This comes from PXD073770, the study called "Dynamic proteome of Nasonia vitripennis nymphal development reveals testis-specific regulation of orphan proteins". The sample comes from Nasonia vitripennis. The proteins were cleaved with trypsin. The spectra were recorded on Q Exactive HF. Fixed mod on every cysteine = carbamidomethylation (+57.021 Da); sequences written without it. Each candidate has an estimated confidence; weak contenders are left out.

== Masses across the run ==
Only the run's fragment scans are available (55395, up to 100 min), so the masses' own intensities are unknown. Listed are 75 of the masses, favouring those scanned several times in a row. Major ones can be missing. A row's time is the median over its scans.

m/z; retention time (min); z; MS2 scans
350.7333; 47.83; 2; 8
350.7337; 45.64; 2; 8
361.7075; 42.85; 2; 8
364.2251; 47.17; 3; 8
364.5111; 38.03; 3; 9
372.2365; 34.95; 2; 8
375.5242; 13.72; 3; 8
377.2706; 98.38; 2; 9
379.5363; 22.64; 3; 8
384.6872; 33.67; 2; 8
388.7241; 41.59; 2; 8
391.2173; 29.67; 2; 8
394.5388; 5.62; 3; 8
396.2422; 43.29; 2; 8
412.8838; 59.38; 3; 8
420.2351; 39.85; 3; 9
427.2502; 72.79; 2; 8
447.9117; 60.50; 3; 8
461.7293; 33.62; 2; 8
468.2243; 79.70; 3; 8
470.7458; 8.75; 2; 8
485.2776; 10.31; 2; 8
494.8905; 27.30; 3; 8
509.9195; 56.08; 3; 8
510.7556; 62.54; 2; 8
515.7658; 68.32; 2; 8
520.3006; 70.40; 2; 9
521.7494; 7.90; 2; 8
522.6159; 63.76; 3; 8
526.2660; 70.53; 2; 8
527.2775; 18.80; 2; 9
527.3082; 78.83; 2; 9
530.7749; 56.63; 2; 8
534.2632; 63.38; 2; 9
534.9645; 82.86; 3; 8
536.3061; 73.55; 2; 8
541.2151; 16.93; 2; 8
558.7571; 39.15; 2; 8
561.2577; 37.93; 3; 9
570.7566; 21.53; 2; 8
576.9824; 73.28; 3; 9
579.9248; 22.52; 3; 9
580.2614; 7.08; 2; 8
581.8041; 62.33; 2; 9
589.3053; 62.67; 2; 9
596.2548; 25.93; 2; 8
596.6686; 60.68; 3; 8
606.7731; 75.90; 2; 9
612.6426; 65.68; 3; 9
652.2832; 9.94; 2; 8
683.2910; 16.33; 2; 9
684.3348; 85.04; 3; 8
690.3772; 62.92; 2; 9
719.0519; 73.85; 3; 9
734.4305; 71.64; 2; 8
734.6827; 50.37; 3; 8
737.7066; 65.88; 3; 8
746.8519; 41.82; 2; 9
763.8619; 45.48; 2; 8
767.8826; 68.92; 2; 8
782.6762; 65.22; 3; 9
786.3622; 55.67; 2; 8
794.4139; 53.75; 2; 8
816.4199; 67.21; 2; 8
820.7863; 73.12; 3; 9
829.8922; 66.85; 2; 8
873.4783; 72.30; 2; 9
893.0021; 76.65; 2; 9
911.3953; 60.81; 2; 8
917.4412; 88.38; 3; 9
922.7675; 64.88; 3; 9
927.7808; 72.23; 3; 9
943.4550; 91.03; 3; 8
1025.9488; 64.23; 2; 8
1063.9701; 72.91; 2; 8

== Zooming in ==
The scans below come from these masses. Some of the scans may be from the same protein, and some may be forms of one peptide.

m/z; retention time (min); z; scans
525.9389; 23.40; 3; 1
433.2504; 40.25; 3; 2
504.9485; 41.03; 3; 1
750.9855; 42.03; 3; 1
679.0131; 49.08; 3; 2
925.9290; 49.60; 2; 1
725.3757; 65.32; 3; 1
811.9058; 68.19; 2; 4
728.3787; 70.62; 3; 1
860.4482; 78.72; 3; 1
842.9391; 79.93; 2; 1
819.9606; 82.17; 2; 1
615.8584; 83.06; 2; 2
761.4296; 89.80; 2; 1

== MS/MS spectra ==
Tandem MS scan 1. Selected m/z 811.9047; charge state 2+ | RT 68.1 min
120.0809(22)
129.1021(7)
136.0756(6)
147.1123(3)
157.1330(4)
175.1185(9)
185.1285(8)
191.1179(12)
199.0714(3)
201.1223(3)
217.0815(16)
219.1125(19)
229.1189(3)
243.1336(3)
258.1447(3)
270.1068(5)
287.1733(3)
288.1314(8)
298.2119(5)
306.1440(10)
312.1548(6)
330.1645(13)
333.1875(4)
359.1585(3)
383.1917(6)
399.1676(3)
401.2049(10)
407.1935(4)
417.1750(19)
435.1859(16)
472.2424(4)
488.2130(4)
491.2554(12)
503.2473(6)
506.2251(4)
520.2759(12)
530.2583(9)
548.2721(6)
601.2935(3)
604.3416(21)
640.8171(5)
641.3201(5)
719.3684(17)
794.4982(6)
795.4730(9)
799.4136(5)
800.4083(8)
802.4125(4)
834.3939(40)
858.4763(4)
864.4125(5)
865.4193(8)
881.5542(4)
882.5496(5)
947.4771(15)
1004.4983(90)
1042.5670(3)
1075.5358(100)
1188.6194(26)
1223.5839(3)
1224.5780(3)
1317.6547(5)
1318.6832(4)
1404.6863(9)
Candidates: {"FASEIAGIDDLGTTGR": "99%"}
Source protein: NADH-ubiquinone oxidoreductase 75 kDa subunit, mitochondrial (A0A7M7R297)
Ions assigned: 120.0809 [immonium F]; 157.1330 [IA-CO internal]; 175.1185 [y1]; 185.1285 [IA internal]; 191.1179 [a2]; 199.0714 [SE-H2O internal]; 201.1223 [ID-CO internal]; 217.0815 [SE internal]; 219.1125 [b2]; 229.1189 [ID internal]; 243.1336 [EI internal]; 288.1314 [b3-H2O]; 306.1440 [b3]; 312.1548 [SEI-H2O internal]; 330.1645 [SEI internal]; 333.1875 [y3]; 401.2049 [ASEI internal]; 407.1935 [a4]; 417.1750 [b4-H2O]; 435.1859 [b4]; 491.2554 [y5]; 520.2759 [a5]; 530.2583 [b5-H2O]; 548.2721 [b5]; 601.2935 [b6-H2O]; 604.3416 [y6]; 719.3684 [y7]; 834.3939 [y8]; 947.4771 [y9]; 1004.4983 [y10]; 1075.5358 [y11]; 1188.6194 [y12]; 1317.6547 [y13]; 1404.6863 [y14]

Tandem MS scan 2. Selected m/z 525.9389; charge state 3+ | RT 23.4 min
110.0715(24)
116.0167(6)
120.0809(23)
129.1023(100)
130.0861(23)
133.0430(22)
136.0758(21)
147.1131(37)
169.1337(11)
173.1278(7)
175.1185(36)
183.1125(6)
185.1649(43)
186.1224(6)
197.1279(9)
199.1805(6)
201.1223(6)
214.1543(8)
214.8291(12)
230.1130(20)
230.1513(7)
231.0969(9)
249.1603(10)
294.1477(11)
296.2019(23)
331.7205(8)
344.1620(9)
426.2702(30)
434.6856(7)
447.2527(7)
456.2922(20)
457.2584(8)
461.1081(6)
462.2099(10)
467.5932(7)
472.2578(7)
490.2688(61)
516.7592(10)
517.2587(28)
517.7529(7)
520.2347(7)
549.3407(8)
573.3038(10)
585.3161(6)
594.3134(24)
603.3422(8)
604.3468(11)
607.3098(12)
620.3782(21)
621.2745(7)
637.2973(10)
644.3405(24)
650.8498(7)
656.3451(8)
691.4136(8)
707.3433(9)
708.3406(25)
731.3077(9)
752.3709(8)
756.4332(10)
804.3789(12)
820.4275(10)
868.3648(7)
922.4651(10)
Candidates: {"QIKPVAACAM[+15.9949]PVM[+15.9949]K": "90%"}
Source protein: NADH-ubiquinone oxidoreductase 75 kDa subunit, mitochondrial (A0A7M7R297)
Ions assigned: 129.1023 [y1-H2O]; 130.0861 [y1-NH3]; 133.0430 [immonium C(cam)]; 147.1131 [y1]; 214.1543 [a2]; 230.1513 [y2-CH4SO]; 294.1477 [y2]; 344.1620 [M[+15.9949]PV internal]; 426.2702 [y4-CH4SO]; 434.6856 [y7²⁺]; 472.2578 [y4-H2O]; 490.2688 [y4]; 549.3407 [b5-NH3]; 573.3038 [y5-CH4SO]; 620.3782 [b6-NH3]; 637.2973 [y5]; 644.3405 [y6-CH4SO]; 691.4136 [b7-NH3]; 708.3406 [y6]; 868.3648 [y7]; 922.4651 [b9-NH3]

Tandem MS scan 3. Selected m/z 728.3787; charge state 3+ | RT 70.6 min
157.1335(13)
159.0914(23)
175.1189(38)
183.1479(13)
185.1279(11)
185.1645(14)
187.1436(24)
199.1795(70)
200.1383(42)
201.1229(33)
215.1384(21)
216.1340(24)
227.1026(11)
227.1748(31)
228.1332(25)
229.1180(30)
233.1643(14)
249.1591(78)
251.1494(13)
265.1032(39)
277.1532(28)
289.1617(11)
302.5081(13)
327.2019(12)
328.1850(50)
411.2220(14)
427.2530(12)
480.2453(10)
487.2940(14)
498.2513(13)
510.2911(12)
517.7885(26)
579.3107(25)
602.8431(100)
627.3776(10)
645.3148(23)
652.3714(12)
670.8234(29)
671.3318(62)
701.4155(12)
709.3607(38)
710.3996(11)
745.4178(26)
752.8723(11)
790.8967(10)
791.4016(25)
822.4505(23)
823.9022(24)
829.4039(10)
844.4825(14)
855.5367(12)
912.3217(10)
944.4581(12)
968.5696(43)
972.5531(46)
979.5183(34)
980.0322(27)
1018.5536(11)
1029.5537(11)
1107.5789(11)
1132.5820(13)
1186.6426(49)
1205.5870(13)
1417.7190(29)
Candidates: {"YILGGVYPYQGVTNHFQVK": "50%", "DLYRASREGFLVSSDQALR": "5%"}
More than one sequence is compatible with the scan.
Source protein: Neutral ceramidase (A0A7M7HHT2), if the peptide is right
Ions assigned (top candidate): 249.1591 [a2]; 277.1532 [b2]; 579.3107 [y10²⁺]; 709.3607 [y12²⁺]; 790.8967 [y13²⁺]; 1029.5537 [y9]; 1417.7190 [y12]

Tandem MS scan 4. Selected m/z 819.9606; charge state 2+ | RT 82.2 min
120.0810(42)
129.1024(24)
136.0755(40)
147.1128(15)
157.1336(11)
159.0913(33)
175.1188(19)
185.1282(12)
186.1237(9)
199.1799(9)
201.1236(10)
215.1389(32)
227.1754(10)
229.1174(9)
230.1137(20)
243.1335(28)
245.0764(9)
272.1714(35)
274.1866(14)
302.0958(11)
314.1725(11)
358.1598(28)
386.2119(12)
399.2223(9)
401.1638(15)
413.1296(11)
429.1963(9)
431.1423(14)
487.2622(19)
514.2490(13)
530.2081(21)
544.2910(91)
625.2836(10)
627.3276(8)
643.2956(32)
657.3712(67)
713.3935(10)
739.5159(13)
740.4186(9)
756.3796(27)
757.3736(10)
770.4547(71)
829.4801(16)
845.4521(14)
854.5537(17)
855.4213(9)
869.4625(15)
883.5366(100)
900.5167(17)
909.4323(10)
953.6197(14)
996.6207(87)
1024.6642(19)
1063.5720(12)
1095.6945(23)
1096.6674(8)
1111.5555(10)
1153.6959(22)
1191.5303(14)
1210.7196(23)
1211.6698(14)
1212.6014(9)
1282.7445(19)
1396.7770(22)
Candidates: {"IEDADVILLIGTNPR": "99%"}
Source protein: NADH-ubiquinone oxidoreductase 75 kDa subunit, mitochondrial (A0A7M7R297)
Ions assigned: 175.1188 [y1]; 199.1799 [IL-CO internal]; 215.1389 [a2]; 227.1754 [IL internal]; 243.1335 [b2]; 245.0764 [ED internal]; 272.1714 [y2]; 302.0958 [DAD internal]; 358.1598 [b3]; 386.2119 [y3]; 399.2223 [ADVI internal]; 401.1638 [DADV internal]; 429.1963 [b4]; 431.1423 [EDAD internal]; 487.2622 [y4]; 544.2910 [y5]; 625.2836 [b6-H2O]; 643.2956 [b6]; 657.3712 [y6]; 756.3796 [b7]; 770.4547 [y7]; 869.4625 [b8]; 883.5366 [y8]; 996.6207 [y9]; 1095.6945 [y10]; 1210.7196 [y11]; 1396.7770 [y13]

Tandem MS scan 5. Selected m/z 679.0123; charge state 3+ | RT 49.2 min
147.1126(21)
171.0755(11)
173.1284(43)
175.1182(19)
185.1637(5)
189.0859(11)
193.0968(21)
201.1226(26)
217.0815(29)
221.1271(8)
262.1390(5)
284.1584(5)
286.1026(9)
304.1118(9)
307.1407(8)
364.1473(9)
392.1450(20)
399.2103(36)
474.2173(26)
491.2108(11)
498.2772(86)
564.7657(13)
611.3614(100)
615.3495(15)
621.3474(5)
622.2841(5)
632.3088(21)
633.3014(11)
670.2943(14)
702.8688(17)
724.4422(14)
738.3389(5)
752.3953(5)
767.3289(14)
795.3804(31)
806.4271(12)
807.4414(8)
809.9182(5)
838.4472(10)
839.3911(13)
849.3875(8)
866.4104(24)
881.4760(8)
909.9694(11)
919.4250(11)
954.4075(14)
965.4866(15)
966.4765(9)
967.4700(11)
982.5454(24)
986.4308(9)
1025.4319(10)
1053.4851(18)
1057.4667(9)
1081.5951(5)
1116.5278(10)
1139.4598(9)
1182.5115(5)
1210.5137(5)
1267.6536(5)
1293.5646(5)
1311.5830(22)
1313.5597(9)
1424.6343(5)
Candidates: {"TDSIDVHDAVGSNIIVSHR": "99%"}
Source protein: NADH-ubiquinone oxidoreductase 75 kDa subunit, mitochondrial (A0A7M7R297)
Ions assigned: 173.1284 [SI-CO internal]; 175.1182 [y1]; 189.0859 [a2]; 201.1226 [SI internal]; 217.0815 [b2]; 286.1026 [b3-H2O]; 304.1118 [b3]; 399.2103 [y3]; 498.2772 [y4]; 611.3614 [y5]; 702.8688 [y13²⁺]; 724.4422 [y6]; 752.3953 [y14²⁺]; 809.9182 [y15²⁺]; 909.9694 [y17²⁺]; 954.4075 [b9]; 982.5454 [y9]; 1053.4851 [b10]; 1081.5951 [y10]; 1267.6536 [y12]; 1293.5646 [b13-H2O]; 1311.5830 [b13]

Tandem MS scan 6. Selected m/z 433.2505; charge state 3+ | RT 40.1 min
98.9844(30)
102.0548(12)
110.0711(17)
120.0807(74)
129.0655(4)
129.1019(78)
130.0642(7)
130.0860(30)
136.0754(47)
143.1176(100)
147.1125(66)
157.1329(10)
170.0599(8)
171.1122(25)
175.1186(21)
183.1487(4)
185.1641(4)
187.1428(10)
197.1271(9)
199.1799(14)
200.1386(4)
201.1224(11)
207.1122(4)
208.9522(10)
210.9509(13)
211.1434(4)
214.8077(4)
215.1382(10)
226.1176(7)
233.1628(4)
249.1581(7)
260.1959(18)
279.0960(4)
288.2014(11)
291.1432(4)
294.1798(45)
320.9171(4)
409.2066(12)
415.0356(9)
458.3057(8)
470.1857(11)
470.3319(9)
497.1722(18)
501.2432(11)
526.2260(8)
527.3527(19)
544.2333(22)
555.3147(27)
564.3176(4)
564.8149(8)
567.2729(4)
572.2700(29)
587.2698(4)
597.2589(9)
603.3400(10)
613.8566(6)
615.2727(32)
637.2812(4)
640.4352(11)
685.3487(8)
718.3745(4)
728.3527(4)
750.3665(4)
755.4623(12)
Candidates: {"AVEDKDIGPLIK": "99%"}
Source protein: NADH-ubiquinone oxidoreductase 75 kDa subunit, mitochondrial (A0A7M7R297)
Ions assigned: 102.0548 [immonium E]; 129.1019 [y1-H2O]; 130.0860 [y1-NH3]; 143.1176 [a2]; 147.1125 [y1]; 171.1122 [b2]; 187.1428 [y3²⁺]; 260.1959 [y2]; 470.3319 [y4]; 527.3527 [y5]; 555.3147 [y10-H2O²⁺]; 564.3176 [y10²⁺]; 613.8566 [y11²⁺]; 640.4352 [y6]; 755.4623 [y7]

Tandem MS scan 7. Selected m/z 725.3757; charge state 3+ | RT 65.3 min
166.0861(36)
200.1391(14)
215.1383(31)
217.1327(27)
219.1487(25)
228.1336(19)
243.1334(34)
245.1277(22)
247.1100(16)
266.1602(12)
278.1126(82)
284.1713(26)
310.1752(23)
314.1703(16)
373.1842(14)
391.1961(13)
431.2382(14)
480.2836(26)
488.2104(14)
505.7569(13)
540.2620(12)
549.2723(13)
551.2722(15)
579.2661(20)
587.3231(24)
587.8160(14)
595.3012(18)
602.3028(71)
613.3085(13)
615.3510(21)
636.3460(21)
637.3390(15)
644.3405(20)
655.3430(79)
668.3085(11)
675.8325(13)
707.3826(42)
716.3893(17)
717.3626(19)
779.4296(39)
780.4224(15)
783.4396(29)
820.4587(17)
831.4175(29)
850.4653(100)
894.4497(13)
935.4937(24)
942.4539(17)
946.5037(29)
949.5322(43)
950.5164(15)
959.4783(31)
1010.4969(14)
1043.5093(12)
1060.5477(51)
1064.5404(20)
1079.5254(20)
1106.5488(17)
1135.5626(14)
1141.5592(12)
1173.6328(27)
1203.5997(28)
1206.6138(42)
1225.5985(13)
Candidates: {"VM[+15.9949]NILHTNASQVAALDLGYK": "90%"}
Source protein: NADH-ubiquinone oxidoreductase 75 kDa subunit, mitochondrial (A0A7M7R297)
Ions assigned: 247.1100 [b2]; 310.1752 [y2]; 480.2836 [y4]; 505.7569 [b9²⁺]; 540.2620 [b10-H2O²⁺]; 549.2723 [b10²⁺]; 587.3231 [b5]; 595.3012 [y5]; 613.3085 [b11²⁺]; 717.3626 [y14-NH3²⁺]; 779.4296 [y7]; 850.4653 [y8]; 946.5037 [b9-CH4SO]; 949.5322 [y9]; 1010.4969 [b9]; 1079.5254 [b10-H2O]; 1225.5985 [b11]
Probably co-isolated: VFPFQDTPSGNLK [z=2] - 716.3893 [y7]; 831.4175 [y8]; 959.4783 [y9]; 1106.5488 [y10]; 1203.5997 [y11]

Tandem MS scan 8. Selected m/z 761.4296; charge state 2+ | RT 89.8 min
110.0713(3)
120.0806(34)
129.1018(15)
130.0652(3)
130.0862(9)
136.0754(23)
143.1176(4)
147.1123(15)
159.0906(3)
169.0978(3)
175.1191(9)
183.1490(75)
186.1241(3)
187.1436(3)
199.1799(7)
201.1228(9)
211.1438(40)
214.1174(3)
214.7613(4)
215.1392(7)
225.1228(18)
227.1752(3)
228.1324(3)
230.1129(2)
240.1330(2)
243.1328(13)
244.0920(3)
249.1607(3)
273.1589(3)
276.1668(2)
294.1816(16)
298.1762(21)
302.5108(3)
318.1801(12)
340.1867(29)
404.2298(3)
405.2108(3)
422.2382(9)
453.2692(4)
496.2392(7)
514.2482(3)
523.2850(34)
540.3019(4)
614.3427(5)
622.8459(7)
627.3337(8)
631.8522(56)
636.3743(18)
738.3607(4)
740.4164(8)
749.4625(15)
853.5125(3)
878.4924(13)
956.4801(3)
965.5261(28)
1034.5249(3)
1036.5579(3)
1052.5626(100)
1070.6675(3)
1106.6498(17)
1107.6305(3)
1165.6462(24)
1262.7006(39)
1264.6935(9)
Candidates: not identified

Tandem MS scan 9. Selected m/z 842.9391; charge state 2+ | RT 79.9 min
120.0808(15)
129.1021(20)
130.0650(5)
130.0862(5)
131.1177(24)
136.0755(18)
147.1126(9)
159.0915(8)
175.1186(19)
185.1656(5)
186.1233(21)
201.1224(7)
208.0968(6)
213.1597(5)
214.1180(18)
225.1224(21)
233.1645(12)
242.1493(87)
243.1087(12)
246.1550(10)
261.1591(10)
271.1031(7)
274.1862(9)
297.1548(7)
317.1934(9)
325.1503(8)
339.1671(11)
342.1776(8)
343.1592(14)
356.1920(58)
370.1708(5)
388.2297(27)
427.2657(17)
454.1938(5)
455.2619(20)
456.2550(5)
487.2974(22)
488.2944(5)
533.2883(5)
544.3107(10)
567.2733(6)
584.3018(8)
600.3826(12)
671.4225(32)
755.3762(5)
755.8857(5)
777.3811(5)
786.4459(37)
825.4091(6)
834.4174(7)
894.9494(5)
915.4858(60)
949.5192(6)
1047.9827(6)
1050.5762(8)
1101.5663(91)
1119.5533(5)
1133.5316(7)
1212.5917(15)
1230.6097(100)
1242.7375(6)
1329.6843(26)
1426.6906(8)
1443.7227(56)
Candidates: {"LQNVEWEDALVAAAR": "99%"}
Source protein: NADH-ubiquinone oxidoreductase 75 kDa subunit, mitochondrial (A0A7M7R297)
Ions assigned: 159.0915 [immonium W]; 175.1186 [y1]; 185.1656 [LV-CO internal]; 186.1233 [NV-CO internal]; 213.1597 [LV internal]; 214.1180 [NV internal]; 225.1224 [b2-NH3]; 242.1493 [b2]; 243.1087 [QN internal]; 246.1550 [y2]; 317.1934 [y3]; 325.1503 [NVE-H2O internal]; 339.1671 [b3-NH3]; 342.1776 [QNV internal]; 343.1592 [NVE internal]; 356.1920 [b3]; 388.2297 [y4]; 427.2657 [a4]; 455.2619 [b4]; 487.2974 [y5]; 567.2733 [b5-NH3]; 584.3018 [b5]; 600.3826 [y6]; 671.4225 [y7]; 777.3811 [y14-H2O²⁺]; 786.4459 [y8]; 834.4174 [prec-NH3²⁺]; 915.4858 [y9]; 1101.5663 [y10]; 1212.5917 [y11-H2O]; 1230.6097 [y11]; 1329.6843 [y12]; 1426.6906 [y13-NH3]; 1443.7227 [y13]

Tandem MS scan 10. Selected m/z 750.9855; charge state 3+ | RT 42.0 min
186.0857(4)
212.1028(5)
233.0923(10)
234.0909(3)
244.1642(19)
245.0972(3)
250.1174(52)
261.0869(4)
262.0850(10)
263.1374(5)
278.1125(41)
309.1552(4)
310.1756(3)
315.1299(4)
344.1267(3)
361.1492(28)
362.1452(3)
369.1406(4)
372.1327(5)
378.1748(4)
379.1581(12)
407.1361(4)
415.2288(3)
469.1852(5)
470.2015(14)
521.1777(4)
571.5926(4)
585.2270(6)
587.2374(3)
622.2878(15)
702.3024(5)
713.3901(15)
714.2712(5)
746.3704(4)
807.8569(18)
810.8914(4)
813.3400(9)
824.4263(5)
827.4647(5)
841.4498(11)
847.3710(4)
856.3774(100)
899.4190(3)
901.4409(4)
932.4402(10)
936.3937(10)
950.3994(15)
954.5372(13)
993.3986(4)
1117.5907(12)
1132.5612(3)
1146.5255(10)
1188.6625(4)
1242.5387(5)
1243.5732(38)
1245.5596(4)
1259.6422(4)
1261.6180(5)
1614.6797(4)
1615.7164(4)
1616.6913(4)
Candidates: unidentified

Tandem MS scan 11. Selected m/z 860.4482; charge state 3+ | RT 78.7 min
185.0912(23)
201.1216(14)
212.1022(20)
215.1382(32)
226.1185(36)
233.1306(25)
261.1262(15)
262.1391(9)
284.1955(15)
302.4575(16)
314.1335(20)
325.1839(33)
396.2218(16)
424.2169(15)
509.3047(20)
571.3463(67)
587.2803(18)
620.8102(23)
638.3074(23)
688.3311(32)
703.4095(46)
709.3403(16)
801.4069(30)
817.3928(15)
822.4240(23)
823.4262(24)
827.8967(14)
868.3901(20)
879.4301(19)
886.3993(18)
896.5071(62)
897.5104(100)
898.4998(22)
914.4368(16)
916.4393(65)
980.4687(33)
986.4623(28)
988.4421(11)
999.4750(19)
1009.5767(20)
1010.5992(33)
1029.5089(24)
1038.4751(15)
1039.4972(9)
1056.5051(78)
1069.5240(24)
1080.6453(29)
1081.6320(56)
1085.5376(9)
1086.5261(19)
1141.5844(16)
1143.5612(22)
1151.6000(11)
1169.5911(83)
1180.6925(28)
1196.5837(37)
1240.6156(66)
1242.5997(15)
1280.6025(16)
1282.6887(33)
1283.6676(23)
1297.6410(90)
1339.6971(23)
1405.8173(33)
Candidates: {"GYLHGEQTIGLIGPNIDLTYNYK": "90%"}
Source protein: NADH-ubiquinone oxidoreductase 75 kDa subunit, mitochondrial (A0A7M7R297)
Ions assigned: 284.1955 [IGL internal]; 325.1839 [PNI internal]; 424.2169 [y3]; 587.2803 [y4]; 620.8102 [y10²⁺]; 688.3311 [y5]; 801.4069 [y6]; 823.4262 [b16-H2O²⁺]; 868.3901 [b8-H2O]; 886.3993 [b8]; 916.4393 [y7]; 999.4750 [b9]; 1029.5089 [y8]; 1056.5051 [b10]; 1143.5612 [y9]; 1169.5911 [b11]; 1240.6156 [y10]; 1280.6025 [y11-NH3]; 1282.6887 [b12]; 1297.6410 [y11]; 1339.6971 [b13]

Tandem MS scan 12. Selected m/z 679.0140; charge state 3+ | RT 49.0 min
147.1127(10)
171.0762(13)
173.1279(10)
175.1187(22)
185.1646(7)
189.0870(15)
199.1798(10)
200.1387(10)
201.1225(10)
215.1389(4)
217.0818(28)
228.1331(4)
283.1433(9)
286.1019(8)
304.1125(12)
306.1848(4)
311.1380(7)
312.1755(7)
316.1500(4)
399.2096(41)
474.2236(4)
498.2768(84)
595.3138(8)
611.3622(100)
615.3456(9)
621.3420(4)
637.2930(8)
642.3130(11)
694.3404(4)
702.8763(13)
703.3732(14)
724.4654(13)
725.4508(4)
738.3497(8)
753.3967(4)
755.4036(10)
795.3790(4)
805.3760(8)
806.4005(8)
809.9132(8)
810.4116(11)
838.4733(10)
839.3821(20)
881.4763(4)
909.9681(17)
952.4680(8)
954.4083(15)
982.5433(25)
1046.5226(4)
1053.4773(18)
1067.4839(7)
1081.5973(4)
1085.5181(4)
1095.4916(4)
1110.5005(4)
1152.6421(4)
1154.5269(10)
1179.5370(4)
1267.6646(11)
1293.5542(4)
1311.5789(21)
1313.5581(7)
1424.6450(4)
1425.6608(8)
Same precursor as scan 5 and at about the same time. Shared peaks include that scan's y4, y5, y9, y10, y12, y13²⁺, y15²⁺ and y17²⁺.
Candidates: {"TDSIDVHDAVGSNIIVSHR": "99%"}
Source protein: NADH-ubiquinone oxidoreductase 75 kDa subunit, mitochondrial (A0A7M7R297)
Ions assigned: 173.1279 [SI-CO internal]; 175.1187 [y1]; 189.0870 [a2]; 200.1387 [NI-CO internal]; 201.1225 [SI internal]; 217.0818 [b2]; 228.1331 [NI internal]; 286.1019 [b3-H2O]; 304.1125 [b3]; 306.1848 [y5²⁺]; 312.1755 [y2]; 316.1500 [DSI internal]; 399.2096 [y3]; 498.2768 [y4]; 611.3622 [y5]; 694.3404 [y13-NH3²⁺]; 702.8763 [y13²⁺]; 703.3732 [y13²⁺ isotope]; 809.9132 [y15²⁺]; 810.4116 [b16-NH3²⁺]; 838.4733 [y7]; 909.9681 [y17²⁺]; 954.4083 [b9]; 982.5433 [y9]; 1053.4773 [b10]; 1081.5973 [y10]; 1110.5005 [b11]; 1152.6421 [y11]; 1179.5370 [b12-H2O]; 1267.6646 [y12]; 1293.5542 [b13-H2O]; 1311.5789 [b13]; 1424.6450 [b14]
Probably co-isolated: NGSKPSAIQSDIDEGLYSR [z=3] - 595.3138 [y5]; 642.3130 [b7]; 755.4036 [b8]; 839.3821 [y7]; 952.4680 [y8]; 1085.5181 [b11]; 1154.5269 [y10]

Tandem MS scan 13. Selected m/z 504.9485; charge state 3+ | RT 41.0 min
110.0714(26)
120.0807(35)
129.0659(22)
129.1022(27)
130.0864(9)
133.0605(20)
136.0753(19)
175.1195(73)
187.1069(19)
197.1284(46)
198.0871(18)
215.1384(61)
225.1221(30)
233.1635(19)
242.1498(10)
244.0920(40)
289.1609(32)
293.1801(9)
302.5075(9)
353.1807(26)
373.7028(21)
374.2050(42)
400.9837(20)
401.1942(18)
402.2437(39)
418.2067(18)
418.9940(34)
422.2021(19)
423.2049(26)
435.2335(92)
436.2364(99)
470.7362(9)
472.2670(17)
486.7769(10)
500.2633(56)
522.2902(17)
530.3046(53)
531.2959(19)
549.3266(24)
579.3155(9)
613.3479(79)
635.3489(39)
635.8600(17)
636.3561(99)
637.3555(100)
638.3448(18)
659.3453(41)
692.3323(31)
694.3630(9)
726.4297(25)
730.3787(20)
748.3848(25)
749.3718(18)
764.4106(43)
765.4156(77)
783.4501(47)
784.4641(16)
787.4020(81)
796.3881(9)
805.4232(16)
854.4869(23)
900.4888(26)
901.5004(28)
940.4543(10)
Candidates: {"RPM[+15.9949]VILGAEQLNR": "99%"}
Source protein: NADH-ubiquinone oxidoreductase 75 kDa subunit, mitochondrial (A0A7M7R297)
Ions assigned: 175.1195 [y1]; 242.1498 [LGA internal]; 289.1609 [y2]; 401.1942 [b3]; 402.2437 [y3]; 472.2670 [a4]; 500.2633 [b4]; 530.3046 [y4]; 613.3479 [b5]; 659.3453 [y5]; 726.4297 [b6]; 730.3787 [y6]; 783.4501 [b7]; 787.4020 [y7]; 854.4869 [b8]; 900.4888 [y8]

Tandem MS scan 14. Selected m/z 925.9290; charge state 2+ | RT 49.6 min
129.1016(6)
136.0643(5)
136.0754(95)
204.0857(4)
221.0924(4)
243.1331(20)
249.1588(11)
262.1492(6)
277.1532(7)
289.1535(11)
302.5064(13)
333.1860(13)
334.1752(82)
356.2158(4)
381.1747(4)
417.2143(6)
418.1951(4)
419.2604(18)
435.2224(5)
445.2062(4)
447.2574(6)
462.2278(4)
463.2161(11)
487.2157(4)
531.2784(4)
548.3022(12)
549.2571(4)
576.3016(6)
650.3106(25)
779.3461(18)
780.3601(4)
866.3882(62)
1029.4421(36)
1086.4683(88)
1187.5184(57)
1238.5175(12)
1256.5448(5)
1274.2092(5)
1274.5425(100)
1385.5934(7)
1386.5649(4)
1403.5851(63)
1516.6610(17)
Candidates: not identified
A peptide near this m/z would explain some peaks: LGYLESTGYSETSEASR [z=2] - 262.1492 [y2]; 333.1860 [y3]; 334.1752 [b3]; 447.2574 [b4]; 462.2278 [y4]; 576.3016 [b5]; 650.3106 [y6]; 866.3882 [y8]; 1029.4421 [y9]; 1086.4683 [y10]; 1187.5184 [y11]; 1274.5425 [y12]; 1403.5851 [y13]

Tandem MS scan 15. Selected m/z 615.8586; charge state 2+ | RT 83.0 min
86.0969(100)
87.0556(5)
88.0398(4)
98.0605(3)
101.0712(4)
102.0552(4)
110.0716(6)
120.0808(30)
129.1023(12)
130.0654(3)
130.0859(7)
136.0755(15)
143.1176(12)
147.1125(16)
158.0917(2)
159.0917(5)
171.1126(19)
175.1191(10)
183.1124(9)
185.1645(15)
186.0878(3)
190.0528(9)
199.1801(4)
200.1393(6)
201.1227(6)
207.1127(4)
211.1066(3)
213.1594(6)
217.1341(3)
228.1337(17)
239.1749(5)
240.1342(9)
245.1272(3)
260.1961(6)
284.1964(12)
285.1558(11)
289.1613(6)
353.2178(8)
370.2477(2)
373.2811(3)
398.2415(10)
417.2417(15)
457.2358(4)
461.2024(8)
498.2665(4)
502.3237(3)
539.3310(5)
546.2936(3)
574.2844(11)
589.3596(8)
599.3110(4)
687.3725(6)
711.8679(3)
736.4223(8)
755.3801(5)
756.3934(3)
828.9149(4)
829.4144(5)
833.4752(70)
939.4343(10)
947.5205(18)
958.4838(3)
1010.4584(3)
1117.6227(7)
Candidates: {"LGLNPFSEILK": "99%"}
Source protein: NADH-ubiquinone oxidoreductase 75 kDa subunit, mitochondrial (A0A7M7R297)
Ions assigned: 86.0969 [immonium L/I]; 87.0556 [immonium N]; 102.0552 [immonium E]; 120.0808 [immonium F]; 129.1023 [y1-H2O]; 130.0859 [y1-NH3]; 143.1176 [a2]; 147.1125 [y1]; 171.1126 [b2]; 200.1393 [LN-CO internal]; 217.1341 [PF-CO internal]; 228.1337 [LN internal]; 245.1272 [PF internal]; 260.1961 [y2]; 284.1964 [b3]; 285.1558 [GLN internal]; 370.2477 [a4]; 373.2811 [y3]; 398.2415 [b4]; 417.2417 [y7²⁺]; 461.2024 [PFSE internal]; 502.3237 [y4]; 574.2844 [PFSEI internal]; 589.3596 [y5]; 687.3725 [PFSEIL internal]; 736.4223 [y6]; 833.4752 [y7]; 947.5205 [y8]; 1117.6227 [y10]

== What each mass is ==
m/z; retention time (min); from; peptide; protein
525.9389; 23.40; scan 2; QIKPVAACAM[+15.9949]PVM[+15.9949]K; NADH-ubiquinone oxidoreductase 75 kDa subunit, mitochondrial (A0A7M7R297)
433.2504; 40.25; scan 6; AVEDKDIGPLIK; NADH-ubiquinone oxidoreductase 75 kDa subunit, mitochondrial (A0A7M7R297)
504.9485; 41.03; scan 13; RPM[+15.9949]VILGAEQLNR; NADH-ubiquinone oxidoreductase 75 kDa subunit, mitochondrial (A0A7M7R297)
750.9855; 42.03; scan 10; unknown; -
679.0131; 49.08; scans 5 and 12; TDSIDVHDAVGSNIIVSHR; NADH-ubiquinone oxidoreductase 75 kDa subunit, mitochondrial (A0A7M7R297)
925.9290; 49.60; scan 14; unknown; -
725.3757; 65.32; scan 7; VM[+15.9949]NILHTNASQVAALDLGYK; NADH-ubiquinone oxidoreductase 75 kDa subunit, mitochondrial (A0A7M7R297)
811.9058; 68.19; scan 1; FASEIAGIDDLGTTGR; NADH-ubiquinone oxidoreductase 75 kDa subunit, mitochondrial (A0A7M7R297)
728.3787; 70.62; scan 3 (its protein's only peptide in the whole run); YILGGVYPYQGVTNHFQVK (uncertain); Neutral ceramidase (A0A7M7HHT2), if the peptide is right (rests on one peptide)
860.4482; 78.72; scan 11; GYLHGEQTIGLIGPNIDLTYNYK; NADH-ubiquinone oxidoreductase 75 kDa subunit, mitochondrial (A0A7M7R297)
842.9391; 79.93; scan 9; LQNVEWEDALVAAAR; NADH-ubiquinone oxidoreductase 75 kDa subunit, mitochondrial (A0A7M7R297)
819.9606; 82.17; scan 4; IEDADVILLIGTNPR; NADH-ubiquinone oxidoreductase 75 kDa subunit, mitochondrial (A0A7M7R297)
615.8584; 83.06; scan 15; LGLNPFSEILK; NADH-ubiquinone oxidoreductase 75 kDa subunit, mitochondrial (A0A7M7R297)
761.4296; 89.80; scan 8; unknown; -

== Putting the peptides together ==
- Scans 1, 2, 4, 5, 6, 7, 9, 11, 12, 13 and 15: 10 peptides of NADH-ubiquinone oxidoreductase 75 kDa subunit, mitochondrial (A0A7M7R297). These scans cover residues 92-105, 170-181, 196-211, 259-277, 324-338, 404-418, 431-453, 467-477, 481-493 and 522-541 of its 729 residues.